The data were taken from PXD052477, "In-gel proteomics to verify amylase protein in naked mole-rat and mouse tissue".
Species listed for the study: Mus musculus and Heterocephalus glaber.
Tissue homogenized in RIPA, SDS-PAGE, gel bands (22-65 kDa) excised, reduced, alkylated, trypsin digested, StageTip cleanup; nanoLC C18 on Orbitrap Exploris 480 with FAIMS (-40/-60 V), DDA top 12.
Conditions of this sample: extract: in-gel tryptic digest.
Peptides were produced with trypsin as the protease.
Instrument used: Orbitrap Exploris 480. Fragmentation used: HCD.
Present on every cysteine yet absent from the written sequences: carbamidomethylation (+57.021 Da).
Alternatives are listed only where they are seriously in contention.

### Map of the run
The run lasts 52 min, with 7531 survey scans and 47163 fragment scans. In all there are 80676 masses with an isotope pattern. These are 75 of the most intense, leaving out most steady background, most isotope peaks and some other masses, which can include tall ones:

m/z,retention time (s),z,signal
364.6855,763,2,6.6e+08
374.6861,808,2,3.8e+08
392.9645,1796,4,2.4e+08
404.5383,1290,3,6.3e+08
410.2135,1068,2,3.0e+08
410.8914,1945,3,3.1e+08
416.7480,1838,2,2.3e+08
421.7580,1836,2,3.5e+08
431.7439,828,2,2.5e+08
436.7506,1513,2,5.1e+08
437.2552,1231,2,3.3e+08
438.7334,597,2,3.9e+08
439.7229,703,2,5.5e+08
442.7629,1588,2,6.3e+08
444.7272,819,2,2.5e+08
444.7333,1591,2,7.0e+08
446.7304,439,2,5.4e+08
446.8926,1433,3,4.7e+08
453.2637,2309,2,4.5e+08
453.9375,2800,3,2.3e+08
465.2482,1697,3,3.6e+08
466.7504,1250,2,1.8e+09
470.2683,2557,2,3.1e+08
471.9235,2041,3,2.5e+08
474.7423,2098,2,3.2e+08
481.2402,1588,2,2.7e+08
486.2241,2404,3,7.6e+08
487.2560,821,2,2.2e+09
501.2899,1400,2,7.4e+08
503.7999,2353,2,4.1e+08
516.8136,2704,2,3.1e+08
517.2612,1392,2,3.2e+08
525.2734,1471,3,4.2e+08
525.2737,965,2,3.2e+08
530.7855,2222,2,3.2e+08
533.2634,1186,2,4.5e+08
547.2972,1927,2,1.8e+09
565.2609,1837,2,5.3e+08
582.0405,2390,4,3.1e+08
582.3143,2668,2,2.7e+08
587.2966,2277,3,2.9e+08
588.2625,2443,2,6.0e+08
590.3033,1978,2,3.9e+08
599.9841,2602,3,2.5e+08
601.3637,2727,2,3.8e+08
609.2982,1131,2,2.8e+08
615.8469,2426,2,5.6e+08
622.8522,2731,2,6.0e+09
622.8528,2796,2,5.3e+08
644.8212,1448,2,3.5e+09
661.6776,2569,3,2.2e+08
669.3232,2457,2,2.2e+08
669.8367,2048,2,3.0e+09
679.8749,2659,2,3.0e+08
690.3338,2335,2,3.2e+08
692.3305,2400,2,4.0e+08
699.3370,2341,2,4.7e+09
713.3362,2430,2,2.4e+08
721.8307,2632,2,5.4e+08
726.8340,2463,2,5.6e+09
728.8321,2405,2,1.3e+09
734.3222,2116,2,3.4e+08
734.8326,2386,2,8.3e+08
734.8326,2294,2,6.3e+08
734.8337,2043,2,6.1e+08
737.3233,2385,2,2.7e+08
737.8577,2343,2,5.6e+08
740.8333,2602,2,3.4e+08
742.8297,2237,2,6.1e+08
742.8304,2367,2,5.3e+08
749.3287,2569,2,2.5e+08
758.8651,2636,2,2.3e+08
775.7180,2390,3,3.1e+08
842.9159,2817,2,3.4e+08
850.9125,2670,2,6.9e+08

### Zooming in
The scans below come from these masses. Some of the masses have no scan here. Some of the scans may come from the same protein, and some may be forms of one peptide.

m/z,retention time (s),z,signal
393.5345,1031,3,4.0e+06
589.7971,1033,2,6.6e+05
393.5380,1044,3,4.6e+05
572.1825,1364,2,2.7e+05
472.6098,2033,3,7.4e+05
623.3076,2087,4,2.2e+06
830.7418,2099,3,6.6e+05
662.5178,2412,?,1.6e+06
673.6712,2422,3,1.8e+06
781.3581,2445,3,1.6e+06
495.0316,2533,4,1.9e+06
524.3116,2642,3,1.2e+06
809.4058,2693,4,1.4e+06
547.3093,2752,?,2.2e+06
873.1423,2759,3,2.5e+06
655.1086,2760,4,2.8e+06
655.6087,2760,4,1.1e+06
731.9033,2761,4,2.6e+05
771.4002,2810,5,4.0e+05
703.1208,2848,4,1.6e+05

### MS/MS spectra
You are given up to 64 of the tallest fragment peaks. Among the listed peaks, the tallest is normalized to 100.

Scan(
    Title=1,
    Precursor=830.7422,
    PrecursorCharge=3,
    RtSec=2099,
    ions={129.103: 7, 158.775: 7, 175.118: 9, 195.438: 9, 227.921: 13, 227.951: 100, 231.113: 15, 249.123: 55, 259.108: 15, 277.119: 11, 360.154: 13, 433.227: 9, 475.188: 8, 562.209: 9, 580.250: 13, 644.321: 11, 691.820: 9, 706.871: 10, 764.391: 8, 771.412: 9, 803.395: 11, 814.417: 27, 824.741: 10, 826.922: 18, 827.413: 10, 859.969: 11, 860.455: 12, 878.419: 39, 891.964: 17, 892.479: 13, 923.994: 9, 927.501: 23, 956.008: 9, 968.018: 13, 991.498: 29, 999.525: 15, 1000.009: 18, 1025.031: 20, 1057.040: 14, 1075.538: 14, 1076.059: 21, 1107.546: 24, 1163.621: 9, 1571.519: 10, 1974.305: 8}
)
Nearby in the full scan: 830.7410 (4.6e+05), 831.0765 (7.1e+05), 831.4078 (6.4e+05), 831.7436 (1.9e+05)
ID: EFTDSQLQEGKHVIGLQM(ox)GSNR [0.99]
From: Transgelin (Tagln, G5BHJ9, Heterocephalus glaber)
Matched peaks: 175.118: y1, 249.123: a2, 259.108: b2-H2O, 277.119: b2, 360.154: b3-H2O, 475.188: b4-H2O, 562.209: b5-H2O, 580.250: y5, 691.820: b12-H2O 2+, 706.871: y13 2+, 771.412: y14 2+, 803.395: y7-H2O, 814.417: y8-CH4SO, 824.741: precursor-H2O 3+, 826.922: y15-NH3 2+, 878.419: y8, 891.964: b16 2+, 927.501: y9-CH4SO, 956.008: y17 2+, 991.498: y9, 999.525: y18 2+, 1025.031: y19-CH4SO 2+, 1057.040: y19 2+, 1107.546: y20 2+

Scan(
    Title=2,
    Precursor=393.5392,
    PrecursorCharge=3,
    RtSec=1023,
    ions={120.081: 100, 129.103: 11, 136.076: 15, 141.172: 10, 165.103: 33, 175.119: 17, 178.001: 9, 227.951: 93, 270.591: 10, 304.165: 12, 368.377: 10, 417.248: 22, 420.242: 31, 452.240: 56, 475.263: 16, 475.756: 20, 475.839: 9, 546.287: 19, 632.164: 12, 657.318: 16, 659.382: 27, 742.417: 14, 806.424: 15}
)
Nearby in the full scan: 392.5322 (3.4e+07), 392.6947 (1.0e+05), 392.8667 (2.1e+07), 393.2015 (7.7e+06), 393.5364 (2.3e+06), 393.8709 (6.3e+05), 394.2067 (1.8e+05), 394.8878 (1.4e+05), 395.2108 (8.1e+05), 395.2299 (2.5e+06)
ID: FQPM(ox)NKIER [0.99]
From: Sperm-associated antigen 7 (Spag7, Q7TNE3, Mus musculus)
Matched peaks: 120.081: Imm-F, 175.119: y1, 304.165: y2, 417.248: y3, 420.242: y7-CH4SO 2+, 452.240: y7 2+, 659.382: y5, 806.424: y6

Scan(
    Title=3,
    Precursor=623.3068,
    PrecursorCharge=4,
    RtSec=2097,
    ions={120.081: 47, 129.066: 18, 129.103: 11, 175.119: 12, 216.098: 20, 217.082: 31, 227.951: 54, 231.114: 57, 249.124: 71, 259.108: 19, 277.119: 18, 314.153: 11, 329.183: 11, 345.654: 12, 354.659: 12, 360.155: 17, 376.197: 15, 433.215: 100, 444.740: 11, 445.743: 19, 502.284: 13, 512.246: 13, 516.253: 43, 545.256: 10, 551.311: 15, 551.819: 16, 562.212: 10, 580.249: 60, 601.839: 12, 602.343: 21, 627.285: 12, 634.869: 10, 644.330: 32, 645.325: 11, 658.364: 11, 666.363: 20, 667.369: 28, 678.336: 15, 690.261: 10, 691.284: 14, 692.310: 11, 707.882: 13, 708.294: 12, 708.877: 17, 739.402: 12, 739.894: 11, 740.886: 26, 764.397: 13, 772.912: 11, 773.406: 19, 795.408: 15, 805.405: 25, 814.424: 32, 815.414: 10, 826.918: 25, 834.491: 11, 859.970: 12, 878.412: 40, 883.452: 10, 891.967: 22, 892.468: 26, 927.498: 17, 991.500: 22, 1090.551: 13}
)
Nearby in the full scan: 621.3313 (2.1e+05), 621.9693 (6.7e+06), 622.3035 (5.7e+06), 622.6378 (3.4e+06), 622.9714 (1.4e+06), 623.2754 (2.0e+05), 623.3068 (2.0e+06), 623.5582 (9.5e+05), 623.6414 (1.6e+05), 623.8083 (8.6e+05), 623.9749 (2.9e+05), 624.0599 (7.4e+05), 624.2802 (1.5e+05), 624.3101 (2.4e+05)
The same neutral mass as scan 1, in a different charge state and at about the same time. Shared peaks include that scan's b2, b16 2+, y1, y5, y8 and y9.
ID: EFTDSQLQEGKHVIGLQM(ox)GSNR [0.90]
From: Transgelin (Tagln, G5BHJ9, Heterocephalus glaber)
Matched peaks: 120.081: Imm-F, 175.119: y1, 216.098: int. SQ, 217.082: int. TD, 249.124: a2, 259.108: b2-H2O, 277.119: b2, 329.183: int. SQL, 345.654: y6-H2O 2+, 354.659: y6 2+, 360.155: b3-H2O, 376.197: y3, 433.215: y4, 516.253: y5-CH4SO, 562.212: b5-H2O, 580.249: y5, 690.261: b6-H2O, 691.284: y6-NH3, 692.310: b12-NH3 2+, 708.294: b6, 814.424: y8-CH4SO, 826.918: y15-NH3 2+, 878.412: y8, 883.452: b16-NH3 2+, 891.967: b16 2+, 892.468: b16 2+ isotope, 927.498: y9-CH4SO, 991.500: y9, 1090.551: y10

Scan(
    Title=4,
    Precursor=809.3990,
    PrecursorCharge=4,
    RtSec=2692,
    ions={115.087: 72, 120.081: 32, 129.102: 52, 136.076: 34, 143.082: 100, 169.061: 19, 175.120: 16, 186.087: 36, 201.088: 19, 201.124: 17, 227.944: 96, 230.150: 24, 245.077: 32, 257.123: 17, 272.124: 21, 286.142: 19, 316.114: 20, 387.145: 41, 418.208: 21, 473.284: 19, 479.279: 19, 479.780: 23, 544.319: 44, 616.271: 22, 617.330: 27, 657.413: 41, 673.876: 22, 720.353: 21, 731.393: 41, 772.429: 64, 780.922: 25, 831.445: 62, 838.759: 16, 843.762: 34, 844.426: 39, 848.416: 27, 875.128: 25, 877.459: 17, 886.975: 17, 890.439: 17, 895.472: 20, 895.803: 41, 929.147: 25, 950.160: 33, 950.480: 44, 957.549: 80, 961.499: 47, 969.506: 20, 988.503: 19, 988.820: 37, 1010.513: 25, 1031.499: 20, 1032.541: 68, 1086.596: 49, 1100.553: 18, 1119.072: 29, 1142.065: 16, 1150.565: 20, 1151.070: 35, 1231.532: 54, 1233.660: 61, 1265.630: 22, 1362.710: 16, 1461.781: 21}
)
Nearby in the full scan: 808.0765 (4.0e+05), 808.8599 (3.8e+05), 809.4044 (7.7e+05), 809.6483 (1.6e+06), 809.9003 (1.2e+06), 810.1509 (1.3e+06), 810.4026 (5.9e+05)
ID: AAEDYGVTKTDM(ox)FQTVDLFEGKDLAAVQR [0.99]
From: Transgelin (Tagln, G5BHJ9, Heterocephalus glaber)
Matched peaks: 115.087: a2, 120.081: Imm-F, 136.076: Imm-Y, 143.082: b2, 175.120: y1, 201.088: int. AE, 201.124: int. VT, 230.150: int. TK, 245.077: int. ED, 272.124: b3, 316.114: int. AED, 387.145: b4, 473.284: y4, 479.279: y9 2+, 479.780: y9 2+ isotope, 544.319: y5, 617.330: y11 2+, 657.413: y6, 673.876: y12 2+, 731.393: y13 2+, 772.429: y7, 780.922: y14 2+, 831.445: y15 2+, 843.762: y22 3+, 886.975: y16-NH3 2+, 895.472: y16 2+, 895.803: y24 3+, 950.160: y25 3+, 957.549: y9, 988.503: y26 3+, 1031.499: y27 3+, 1086.596: y10, 1142.065: y20-NH3 2+, 1150.565: y20 2+, 1151.070: y20 2+ isotope, 1233.660: y11, 1461.781: y13
Another precursor seems to contribute: GQATDIAIQAEEIMK [z=2] - 186.087: b2, 257.123: b3, 848.416: y7, 961.499: y8, 969.506: b10, 1032.541: y9

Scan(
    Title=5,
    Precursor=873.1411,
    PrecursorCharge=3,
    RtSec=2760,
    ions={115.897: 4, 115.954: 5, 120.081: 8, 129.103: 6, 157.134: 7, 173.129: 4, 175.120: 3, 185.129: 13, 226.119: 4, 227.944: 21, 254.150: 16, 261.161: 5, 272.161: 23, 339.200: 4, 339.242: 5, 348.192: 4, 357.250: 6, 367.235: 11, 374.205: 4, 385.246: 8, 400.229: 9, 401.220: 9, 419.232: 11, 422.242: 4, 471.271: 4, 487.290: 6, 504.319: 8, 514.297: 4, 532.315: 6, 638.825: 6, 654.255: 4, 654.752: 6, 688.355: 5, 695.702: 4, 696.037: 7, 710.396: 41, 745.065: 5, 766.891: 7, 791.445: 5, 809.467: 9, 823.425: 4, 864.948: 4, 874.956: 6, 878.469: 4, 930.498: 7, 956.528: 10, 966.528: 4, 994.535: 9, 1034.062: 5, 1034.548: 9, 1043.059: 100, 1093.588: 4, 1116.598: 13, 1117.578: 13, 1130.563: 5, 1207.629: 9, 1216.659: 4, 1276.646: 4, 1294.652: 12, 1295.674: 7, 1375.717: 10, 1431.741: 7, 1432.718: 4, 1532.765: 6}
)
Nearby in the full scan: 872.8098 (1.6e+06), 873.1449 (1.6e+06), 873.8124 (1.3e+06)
ID: LASLFPGAITLTHSGGHFVPAAAPQR isolated at M+1 [0.99]
From: Esterase OVCA2 (Ovca2, A0AAX6PQ37, Heterocephalus glaber)
Matched peaks: 120.081: Imm-F, 157.134: a2, 175.120: y1, 185.129: b2, 226.119: int. PQ, 254.150: b3-H2O, 261.161: int. LF, 272.161: b3, 348.192: int. SLF, 357.250: a4, 367.235: b4-H2O, 385.246: b4, 400.229: y3, 419.232: int. ASLF, 471.271: y4, 504.319: a5, 514.297: b5-H2O, 532.315: b5, 638.825: y13-H2O 2+, 710.396: y7, 766.891: y15 2+, 809.467: y8, 823.425: y16 2+, 864.948: y17-H2O 2+, 930.498: y18 2+, 956.528: y9, 994.535: y20 2+, 1034.062: y21-H2O 2+, 1034.548: y21-NH3 2+, 1043.059: y21 2+, 1093.588: y10, 1116.598: y22 2+, 1207.629: y12, 1216.659: y24 2+, 1276.646: y13-H2O, 1294.652: y13, 1431.741: y14, 1532.765: y15

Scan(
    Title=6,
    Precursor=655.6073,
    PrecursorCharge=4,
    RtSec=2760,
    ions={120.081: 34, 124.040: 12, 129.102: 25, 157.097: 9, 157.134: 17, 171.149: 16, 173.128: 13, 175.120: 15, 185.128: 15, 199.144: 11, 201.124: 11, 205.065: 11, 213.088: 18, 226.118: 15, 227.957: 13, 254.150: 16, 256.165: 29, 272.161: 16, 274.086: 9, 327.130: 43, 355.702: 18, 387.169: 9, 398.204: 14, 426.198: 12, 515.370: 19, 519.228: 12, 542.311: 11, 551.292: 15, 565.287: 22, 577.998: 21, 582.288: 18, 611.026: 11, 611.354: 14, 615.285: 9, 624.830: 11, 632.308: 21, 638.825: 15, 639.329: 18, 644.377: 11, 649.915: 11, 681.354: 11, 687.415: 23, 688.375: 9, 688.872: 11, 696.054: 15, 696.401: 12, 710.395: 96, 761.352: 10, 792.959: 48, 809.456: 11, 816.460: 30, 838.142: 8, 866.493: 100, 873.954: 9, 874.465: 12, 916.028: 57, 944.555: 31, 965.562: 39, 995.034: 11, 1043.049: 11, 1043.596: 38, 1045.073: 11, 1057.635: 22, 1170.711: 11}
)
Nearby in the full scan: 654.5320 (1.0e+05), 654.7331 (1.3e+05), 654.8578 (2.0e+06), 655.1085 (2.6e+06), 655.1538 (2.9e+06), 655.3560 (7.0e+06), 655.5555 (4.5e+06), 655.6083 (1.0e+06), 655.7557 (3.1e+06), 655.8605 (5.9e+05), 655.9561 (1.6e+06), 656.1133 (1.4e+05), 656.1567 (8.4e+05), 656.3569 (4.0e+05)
ID: LASLFPGAITLTHSGGHFVPAAAPQR isolated at M+3 [0.90]
From: Esterase OVCA2 (Ovca2, A0AAX6PQ37, Heterocephalus glaber)
Matched peaks: 120.081: Imm-F, 157.134: a2, 175.120: y1, 185.128: b2, 226.118: int. PGA, 254.150: b3-H2O, 272.161: b3, 355.702: y7 2+, 542.311: y5, 611.354: b6-H2O, 638.825: y13-H2O 2+, 639.329: y13-NH3 2+, 696.401: b14-H2O 2+, 710.395: y7, 809.456: y8, 873.954: y17 2+, 1043.049: y21 2+

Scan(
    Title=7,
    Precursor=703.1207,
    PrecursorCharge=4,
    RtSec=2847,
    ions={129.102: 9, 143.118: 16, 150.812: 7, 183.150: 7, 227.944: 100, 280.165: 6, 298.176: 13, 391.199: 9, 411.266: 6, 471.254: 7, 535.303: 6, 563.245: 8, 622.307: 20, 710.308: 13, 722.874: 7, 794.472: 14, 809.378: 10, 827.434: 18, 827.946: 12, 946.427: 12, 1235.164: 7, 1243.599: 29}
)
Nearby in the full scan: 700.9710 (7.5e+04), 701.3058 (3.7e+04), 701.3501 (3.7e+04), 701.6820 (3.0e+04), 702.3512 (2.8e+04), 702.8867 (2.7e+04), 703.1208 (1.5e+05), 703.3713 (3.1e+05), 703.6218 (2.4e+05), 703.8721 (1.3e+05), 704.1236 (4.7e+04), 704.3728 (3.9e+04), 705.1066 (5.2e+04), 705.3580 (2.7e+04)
ID: GLGLKEPVM(ox)QSPLSLPSLHVFGDTDR [0.90]
From: Esterase OVCA2 (Ovca2, A0AAX6PQ37, Heterocephalus glaber)
Matched peaks: 143.118: a2, 280.165: int. SPL-H2O, 298.176: int. SPL, 391.199: y3, 471.254: b9 2+, 563.245: y5, 622.307: y11 2+, 710.308: y6, 794.472: b8, 809.378: y7, 827.434: y15 2+, 946.427: y8, 1243.599: y11

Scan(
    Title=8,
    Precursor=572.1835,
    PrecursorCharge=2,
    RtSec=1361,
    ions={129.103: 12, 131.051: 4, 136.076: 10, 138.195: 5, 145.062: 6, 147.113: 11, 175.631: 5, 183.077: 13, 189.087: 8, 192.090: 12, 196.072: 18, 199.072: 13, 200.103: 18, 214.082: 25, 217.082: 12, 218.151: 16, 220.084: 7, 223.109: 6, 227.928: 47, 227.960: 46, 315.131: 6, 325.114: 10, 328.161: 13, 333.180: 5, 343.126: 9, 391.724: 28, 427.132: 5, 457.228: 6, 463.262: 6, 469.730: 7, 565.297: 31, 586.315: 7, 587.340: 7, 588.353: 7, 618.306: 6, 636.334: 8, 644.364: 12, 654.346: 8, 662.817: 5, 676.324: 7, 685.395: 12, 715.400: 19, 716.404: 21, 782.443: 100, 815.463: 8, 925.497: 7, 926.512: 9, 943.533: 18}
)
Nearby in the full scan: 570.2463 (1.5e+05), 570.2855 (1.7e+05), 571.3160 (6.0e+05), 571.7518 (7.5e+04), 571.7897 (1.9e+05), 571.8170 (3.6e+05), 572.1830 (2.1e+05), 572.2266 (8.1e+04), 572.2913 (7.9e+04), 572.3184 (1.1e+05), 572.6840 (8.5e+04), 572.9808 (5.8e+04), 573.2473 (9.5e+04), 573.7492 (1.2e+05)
ID: no peptide assigned

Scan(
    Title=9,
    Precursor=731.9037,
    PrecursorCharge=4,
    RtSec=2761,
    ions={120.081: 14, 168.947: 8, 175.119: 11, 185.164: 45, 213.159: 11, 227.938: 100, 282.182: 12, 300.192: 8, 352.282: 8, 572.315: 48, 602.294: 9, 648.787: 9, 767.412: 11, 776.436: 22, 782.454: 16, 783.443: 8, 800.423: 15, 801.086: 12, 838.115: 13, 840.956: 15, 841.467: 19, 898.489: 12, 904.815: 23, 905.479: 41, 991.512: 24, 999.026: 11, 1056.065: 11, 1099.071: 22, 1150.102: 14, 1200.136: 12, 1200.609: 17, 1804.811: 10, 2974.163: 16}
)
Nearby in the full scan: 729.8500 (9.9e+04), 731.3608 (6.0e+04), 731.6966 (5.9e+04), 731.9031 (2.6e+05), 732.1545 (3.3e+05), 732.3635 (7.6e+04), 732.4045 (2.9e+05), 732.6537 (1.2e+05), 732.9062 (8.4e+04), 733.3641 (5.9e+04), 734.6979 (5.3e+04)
ID: LVSLLTTSKDADEPQRLQFPLPTAQR [0.90]
From: Galactokinase (GW7_04459, G5BNA5, Heterocephalus glaber)
Matched peaks: 120.081: Imm-F, 175.119: y1, 185.164: a2, 213.159: b2, 282.182: b3-H2O, 300.192: b3, 572.315: y5, 776.436: y13 2+, 782.454: y7, 800.423: y21 3+, 838.115: y22 3+, 840.956: y14 2+, 898.489: y15 2+, 904.815: y24 3+, 991.512: y17 2+, 1099.071: y19 2+, 1200.136: y21 2+

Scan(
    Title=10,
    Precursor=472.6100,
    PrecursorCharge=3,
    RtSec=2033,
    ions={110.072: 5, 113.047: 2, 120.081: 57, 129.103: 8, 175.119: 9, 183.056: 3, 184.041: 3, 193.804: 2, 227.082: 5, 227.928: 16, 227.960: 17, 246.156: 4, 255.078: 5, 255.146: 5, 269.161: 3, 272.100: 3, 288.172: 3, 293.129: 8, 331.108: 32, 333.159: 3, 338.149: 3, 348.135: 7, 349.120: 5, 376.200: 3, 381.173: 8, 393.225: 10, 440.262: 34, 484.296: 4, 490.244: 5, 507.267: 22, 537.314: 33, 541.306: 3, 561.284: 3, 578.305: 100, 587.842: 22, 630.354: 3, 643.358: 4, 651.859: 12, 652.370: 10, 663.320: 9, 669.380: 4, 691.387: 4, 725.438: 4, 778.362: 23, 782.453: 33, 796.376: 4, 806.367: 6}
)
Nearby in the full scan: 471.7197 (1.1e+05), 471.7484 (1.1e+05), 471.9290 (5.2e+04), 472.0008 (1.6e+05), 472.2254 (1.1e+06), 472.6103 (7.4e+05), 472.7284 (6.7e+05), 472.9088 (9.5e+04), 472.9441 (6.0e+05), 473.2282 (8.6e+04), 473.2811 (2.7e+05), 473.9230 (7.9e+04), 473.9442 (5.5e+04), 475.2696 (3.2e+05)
ID: LQLRVDGPPPAPR [0.99]
From: Alpha-1B-glycoprotein (GW7_05599, G5B7K8, Heterocephalus glaber)
Matched peaks: 175.119: y1, 255.146: y2-NH3, 269.161: y5 2+, 440.262: y4, 537.314: y5, 587.842: y11 2+, 643.358: y12-NH3 2+, 691.387: y7, 725.438: b6, 782.453: b7

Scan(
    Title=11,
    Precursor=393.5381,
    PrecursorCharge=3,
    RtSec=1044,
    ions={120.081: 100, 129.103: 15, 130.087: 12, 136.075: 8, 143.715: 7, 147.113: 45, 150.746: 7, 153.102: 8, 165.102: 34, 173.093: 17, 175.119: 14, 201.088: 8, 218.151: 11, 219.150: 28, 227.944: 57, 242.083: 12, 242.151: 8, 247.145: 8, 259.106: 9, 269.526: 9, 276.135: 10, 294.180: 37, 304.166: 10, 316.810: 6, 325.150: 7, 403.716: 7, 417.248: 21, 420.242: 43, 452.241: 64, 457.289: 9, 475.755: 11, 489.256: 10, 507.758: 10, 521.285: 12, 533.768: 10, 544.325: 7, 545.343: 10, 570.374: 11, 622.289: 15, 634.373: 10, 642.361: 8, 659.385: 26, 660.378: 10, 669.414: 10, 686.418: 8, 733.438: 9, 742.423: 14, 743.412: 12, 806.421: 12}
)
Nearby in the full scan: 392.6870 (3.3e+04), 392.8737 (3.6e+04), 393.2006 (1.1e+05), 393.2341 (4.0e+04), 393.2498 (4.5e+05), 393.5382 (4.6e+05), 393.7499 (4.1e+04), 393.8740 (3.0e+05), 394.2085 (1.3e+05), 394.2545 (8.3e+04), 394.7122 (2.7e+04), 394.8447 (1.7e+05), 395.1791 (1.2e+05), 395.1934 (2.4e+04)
The same precursor as scan 2 and at about the same time. Shared peaks include scan 2's y1, y2, y3, y5, y6 and y7 2+.
ID: FQPM(ox)NKIER [0.99]
From: Sperm-associated antigen 7 (Spag7, Q7TNE3, Mus musculus)
Matched peaks: 120.081: Imm-F, 175.119: y1, 259.106: b2-NH3, 276.135: b2, 304.166: y2, 403.716: y6 2+, 417.248: y3, 420.242: y7-CH4SO 2+, 452.241: y7 2+, 507.758: y8-NH3 2+, 545.343: y4, 642.361: y5-NH3, 659.385: y5, 742.423: y6-CH4SO, 806.421: y6

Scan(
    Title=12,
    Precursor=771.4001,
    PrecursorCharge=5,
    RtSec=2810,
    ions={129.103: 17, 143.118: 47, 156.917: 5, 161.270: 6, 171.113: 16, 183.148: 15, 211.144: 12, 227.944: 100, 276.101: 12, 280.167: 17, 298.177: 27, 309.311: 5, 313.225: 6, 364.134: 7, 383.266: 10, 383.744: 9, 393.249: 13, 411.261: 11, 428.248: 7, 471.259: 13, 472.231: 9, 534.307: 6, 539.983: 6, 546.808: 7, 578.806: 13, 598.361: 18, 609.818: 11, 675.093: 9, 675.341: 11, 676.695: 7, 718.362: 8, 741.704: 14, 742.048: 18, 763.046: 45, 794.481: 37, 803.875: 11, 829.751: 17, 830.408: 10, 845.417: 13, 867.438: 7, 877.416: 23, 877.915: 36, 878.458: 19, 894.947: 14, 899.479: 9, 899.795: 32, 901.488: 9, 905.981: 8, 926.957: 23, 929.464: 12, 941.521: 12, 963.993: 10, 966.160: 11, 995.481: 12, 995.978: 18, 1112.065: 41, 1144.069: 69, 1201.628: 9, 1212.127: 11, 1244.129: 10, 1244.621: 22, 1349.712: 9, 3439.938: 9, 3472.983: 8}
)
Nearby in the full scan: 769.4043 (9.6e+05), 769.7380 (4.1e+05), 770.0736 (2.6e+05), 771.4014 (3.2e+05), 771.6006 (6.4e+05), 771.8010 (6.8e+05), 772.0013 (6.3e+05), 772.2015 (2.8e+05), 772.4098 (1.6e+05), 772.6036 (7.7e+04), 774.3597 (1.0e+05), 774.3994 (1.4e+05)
Compared with scan 7, the neutral mass is about 1043.51 Da heavier. Recurring here: scan 7's b8 and b9 2+. Moved by the same mass, divided by the ion's charge: scan 7's y11 2+ to 1144.069 (y20 2+ here).
ID: GLGLKEPVM(ox)QSPLSLPSLHVFGDTDRVIPSQESM(ox)R [0.90]
From: Esterase OVCA2 (Ovca2, A0AAX6PQ37, Heterocephalus glaber)
Matched peaks: 143.118: a2, 171.113: b2, 183.148: int. PL-CO, 211.144: int. PL, 276.101: int. M(ox)Q, 280.167: int. SPL-H2O, 298.177: int. SPL, 411.261: int. PLSL, 471.259: b9 2+, 534.307: int. PSLHV, 578.806: b11 2+, 598.361: b6, 609.818: y10 2+, 763.046: y20 3+, 794.481: b8, 803.875: y14 2+, 829.751: y22 3+, 845.417: y15-CH4SO 2+, 867.438: y23 3+, 877.416: y15 2+, 877.915: y15 2+ isotope, 894.947: y16-CH4SO 2+, 899.795: y24 3+, 926.957: y16 2+, 941.521: b9, 995.481: y17 2+, 995.978: y17 2+ isotope, 1112.065: y20-CH4SO 2+, 1144.069: y20 2+, 1201.628: b23-NH3 2+, 1212.127: y22-CH4SO 2+, 1244.129: y22 2+, 1244.621: y22 2+ isotope, 1349.712: b13-NH3

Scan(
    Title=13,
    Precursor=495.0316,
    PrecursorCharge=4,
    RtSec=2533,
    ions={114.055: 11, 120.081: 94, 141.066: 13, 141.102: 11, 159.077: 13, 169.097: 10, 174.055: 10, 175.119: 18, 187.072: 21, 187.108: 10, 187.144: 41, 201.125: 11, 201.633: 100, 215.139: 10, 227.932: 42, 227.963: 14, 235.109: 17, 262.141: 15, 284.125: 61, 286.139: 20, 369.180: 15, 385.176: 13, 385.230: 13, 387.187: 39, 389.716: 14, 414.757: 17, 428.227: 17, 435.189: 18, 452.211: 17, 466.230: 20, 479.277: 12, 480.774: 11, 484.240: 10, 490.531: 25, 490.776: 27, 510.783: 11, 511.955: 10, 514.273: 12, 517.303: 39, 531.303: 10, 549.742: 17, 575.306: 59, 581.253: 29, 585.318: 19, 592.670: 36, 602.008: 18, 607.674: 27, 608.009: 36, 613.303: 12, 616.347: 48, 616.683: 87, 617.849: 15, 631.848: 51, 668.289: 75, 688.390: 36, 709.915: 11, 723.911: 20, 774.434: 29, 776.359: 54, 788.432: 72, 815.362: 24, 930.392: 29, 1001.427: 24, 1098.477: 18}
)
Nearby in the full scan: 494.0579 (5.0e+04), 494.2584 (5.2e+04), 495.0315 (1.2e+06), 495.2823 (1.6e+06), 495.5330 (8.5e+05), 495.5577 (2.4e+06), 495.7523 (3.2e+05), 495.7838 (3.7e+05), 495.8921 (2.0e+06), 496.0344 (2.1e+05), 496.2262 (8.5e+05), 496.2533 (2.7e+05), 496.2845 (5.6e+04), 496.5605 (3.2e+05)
ID: (ac)-AASRPPRLEELLAEARR [0.99]
From: Galactokinase (GW7_04459, G5BNA5, Heterocephalus glaber)
Matched peaks: 114.055: b1, 175.119: y1, 201.633: y3 2+, 385.230: y3-NH3, 389.716: b7 2+, 414.757: y7 2+, 428.227: b4, 479.277: y8 2+, 490.531: precursor-H2O 4+, 490.776: precursor-NH3 4+, 510.783: b9 2+, 514.273: y4-NH3, 517.303: y13 3+, 531.303: y4, 575.306: b10 2+, 585.318: y5-NH3, 631.848: b11 2+, 688.390: b12 2+, 723.911: b13 2+, 788.432: b14 2+

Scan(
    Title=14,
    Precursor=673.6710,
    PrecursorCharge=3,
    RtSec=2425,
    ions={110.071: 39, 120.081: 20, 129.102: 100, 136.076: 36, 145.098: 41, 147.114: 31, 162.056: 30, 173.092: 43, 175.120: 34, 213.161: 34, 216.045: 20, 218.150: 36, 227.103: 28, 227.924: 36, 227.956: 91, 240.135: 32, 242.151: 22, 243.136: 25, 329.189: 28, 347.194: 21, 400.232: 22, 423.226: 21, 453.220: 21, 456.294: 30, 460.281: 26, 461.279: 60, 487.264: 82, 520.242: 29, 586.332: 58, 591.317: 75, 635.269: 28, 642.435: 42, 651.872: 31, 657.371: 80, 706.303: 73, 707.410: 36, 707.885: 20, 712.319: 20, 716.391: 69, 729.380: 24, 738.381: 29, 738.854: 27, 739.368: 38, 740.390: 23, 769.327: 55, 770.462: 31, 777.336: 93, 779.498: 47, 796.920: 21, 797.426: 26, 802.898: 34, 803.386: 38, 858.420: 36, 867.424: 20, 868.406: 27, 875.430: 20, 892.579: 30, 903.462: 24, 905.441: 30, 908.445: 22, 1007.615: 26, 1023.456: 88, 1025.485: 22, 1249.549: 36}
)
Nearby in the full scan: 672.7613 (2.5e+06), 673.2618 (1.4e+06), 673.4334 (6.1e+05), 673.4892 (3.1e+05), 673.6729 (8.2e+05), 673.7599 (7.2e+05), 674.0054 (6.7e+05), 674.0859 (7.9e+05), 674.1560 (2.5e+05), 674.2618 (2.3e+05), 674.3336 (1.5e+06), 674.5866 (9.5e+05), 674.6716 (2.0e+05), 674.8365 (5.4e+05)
ID: AFREEFGADPELAVSAPGR [0.90]
From: Galactokinase (GW7_04459, G5BNA5, Heterocephalus glaber)
Matched peaks: 120.081: Imm-F, 175.120: y1, 400.232: y4, 487.264: y5, 586.332: y6, 657.371: y7, 1023.456: b9, 1249.549: b11

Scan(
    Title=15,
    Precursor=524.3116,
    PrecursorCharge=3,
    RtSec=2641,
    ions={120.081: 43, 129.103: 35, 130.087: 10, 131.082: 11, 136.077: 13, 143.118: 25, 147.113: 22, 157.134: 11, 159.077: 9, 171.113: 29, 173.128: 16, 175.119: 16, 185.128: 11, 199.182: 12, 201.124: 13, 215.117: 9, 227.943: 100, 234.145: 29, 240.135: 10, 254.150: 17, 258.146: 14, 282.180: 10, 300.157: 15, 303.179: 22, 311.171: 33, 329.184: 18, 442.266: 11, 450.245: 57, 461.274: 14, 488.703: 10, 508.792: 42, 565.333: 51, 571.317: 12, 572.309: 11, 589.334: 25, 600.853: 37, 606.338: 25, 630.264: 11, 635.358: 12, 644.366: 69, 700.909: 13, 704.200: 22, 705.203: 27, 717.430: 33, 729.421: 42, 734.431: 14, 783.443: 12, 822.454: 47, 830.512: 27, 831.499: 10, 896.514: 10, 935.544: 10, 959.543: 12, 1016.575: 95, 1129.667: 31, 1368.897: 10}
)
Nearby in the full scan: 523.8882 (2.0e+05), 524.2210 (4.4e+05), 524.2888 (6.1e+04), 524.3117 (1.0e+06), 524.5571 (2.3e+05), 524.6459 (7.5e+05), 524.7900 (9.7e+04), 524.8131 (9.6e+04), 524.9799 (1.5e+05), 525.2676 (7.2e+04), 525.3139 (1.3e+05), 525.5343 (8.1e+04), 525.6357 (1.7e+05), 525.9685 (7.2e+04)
ID: LGLSALGELKQNLSK [0.99]
From: Tumor protein D54 isoform X1 (TPD52L2, A0A0P6K3Y7, Heterocephalus glaber)
Matched peaks: 129.103: y1-H2O, 130.087: y1-NH3, 131.082: int. SA-CO, 143.118: a2, 147.113: y1, 157.134: int. AL-CO, 159.077: int. SA, 171.113: b2, 173.128: int. LS-CO, 185.128: int. AL, 201.124: int. LS, 234.145: y2, 240.135: int. GLS-H2O, 258.146: int. GLS, 300.157: int. LGE, 329.184: int. GLSA, 442.266: b5, 461.274: y4, 508.792: y9 2+, 565.333: y10 2+, 571.317: y5-H2O, 572.309: y5-NH3, 589.334: y5, 600.853: y11 2+, 635.358: y12-H2O 2+, 644.366: y12 2+, 700.909: y13 2+, 717.430: y6, 729.421: y14 2+, 830.512: y7, 1016.575: y9, 1129.667: y10

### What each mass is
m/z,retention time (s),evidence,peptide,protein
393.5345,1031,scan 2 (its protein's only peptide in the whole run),FQPM(ox)NKIER,Spag7 (rests on one peptide)
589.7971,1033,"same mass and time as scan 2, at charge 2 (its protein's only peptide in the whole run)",FQPM(ox)NKIER,Spag7 (rests on one peptide)
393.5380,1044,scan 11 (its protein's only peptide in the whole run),FQPM(ox)NKIER,Spag7 (rests on one peptide)
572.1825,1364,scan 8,no label,-
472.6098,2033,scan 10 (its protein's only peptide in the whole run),LQLRVDGPPPAPR,Alpha-1B-glycoprotein (G5B7K8) (rests on one peptide)
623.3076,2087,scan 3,EFTDSQLQEGKHVIGLQM(ox)GSNR,Tagln
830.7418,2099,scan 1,EFTDSQLQEGKHVIGLQM(ox)GSNR,Tagln
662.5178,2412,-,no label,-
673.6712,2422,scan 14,AFREEFGADPELAVSAPGR,Galactokinase (G5BNA5)
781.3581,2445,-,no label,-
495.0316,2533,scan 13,(ac)-AASRPPRLEELLAEARR,Galactokinase (G5BNA5)
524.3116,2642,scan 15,LGLSALGELKQNLSK,TPD52L2
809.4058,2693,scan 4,AAEDYGVTKTDM(ox)FQTVDLFEGKDLAAVQR,Tagln
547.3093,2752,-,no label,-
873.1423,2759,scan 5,LASLFPGAITLTHSGGHFVPAAAPQR isolated at M+1,Ovca2
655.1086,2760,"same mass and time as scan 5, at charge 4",LASLFPGAITLTHSGGHFVPAAAPQR isolated at M+1,Ovca2
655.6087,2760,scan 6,LASLFPGAITLTHSGGHFVPAAAPQR isolated at M+3,Ovca2
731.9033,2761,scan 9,LVSLLTTSKDADEPQRLQFPLPTAQR,Galactokinase (G5BNA5)
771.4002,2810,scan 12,GLGLKEPVM(ox)QSPLSLPSLHVFGDTDRVIPSQESM(ox)R,Ovca2
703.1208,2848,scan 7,GLGLKEPVM(ox)QSPLSLPSLHVFGDTDR,Ovca2

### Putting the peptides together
- Scans 1, 3 and 4: 2 peptides of Transgelin (Tagln, G5BHJ9, Heterocephalus glaber). These scans cover residues 100-128 and 162-183 of its 201 residues.
- Scans 5, 6, 7 and 12: 3 peptides of Esterase OVCA2 (Ovca2, A0AAX6PQ37, Heterocephalus glaber). These scans cover residues 197-257 of its 269 residues.
- Scans 9, 13 and 14: 3 peptides of Galactokinase (GW7_04459, G5BNA5, Heterocephalus glaber). These scans cover residues 76-111 and 154-179 of its 474 residues.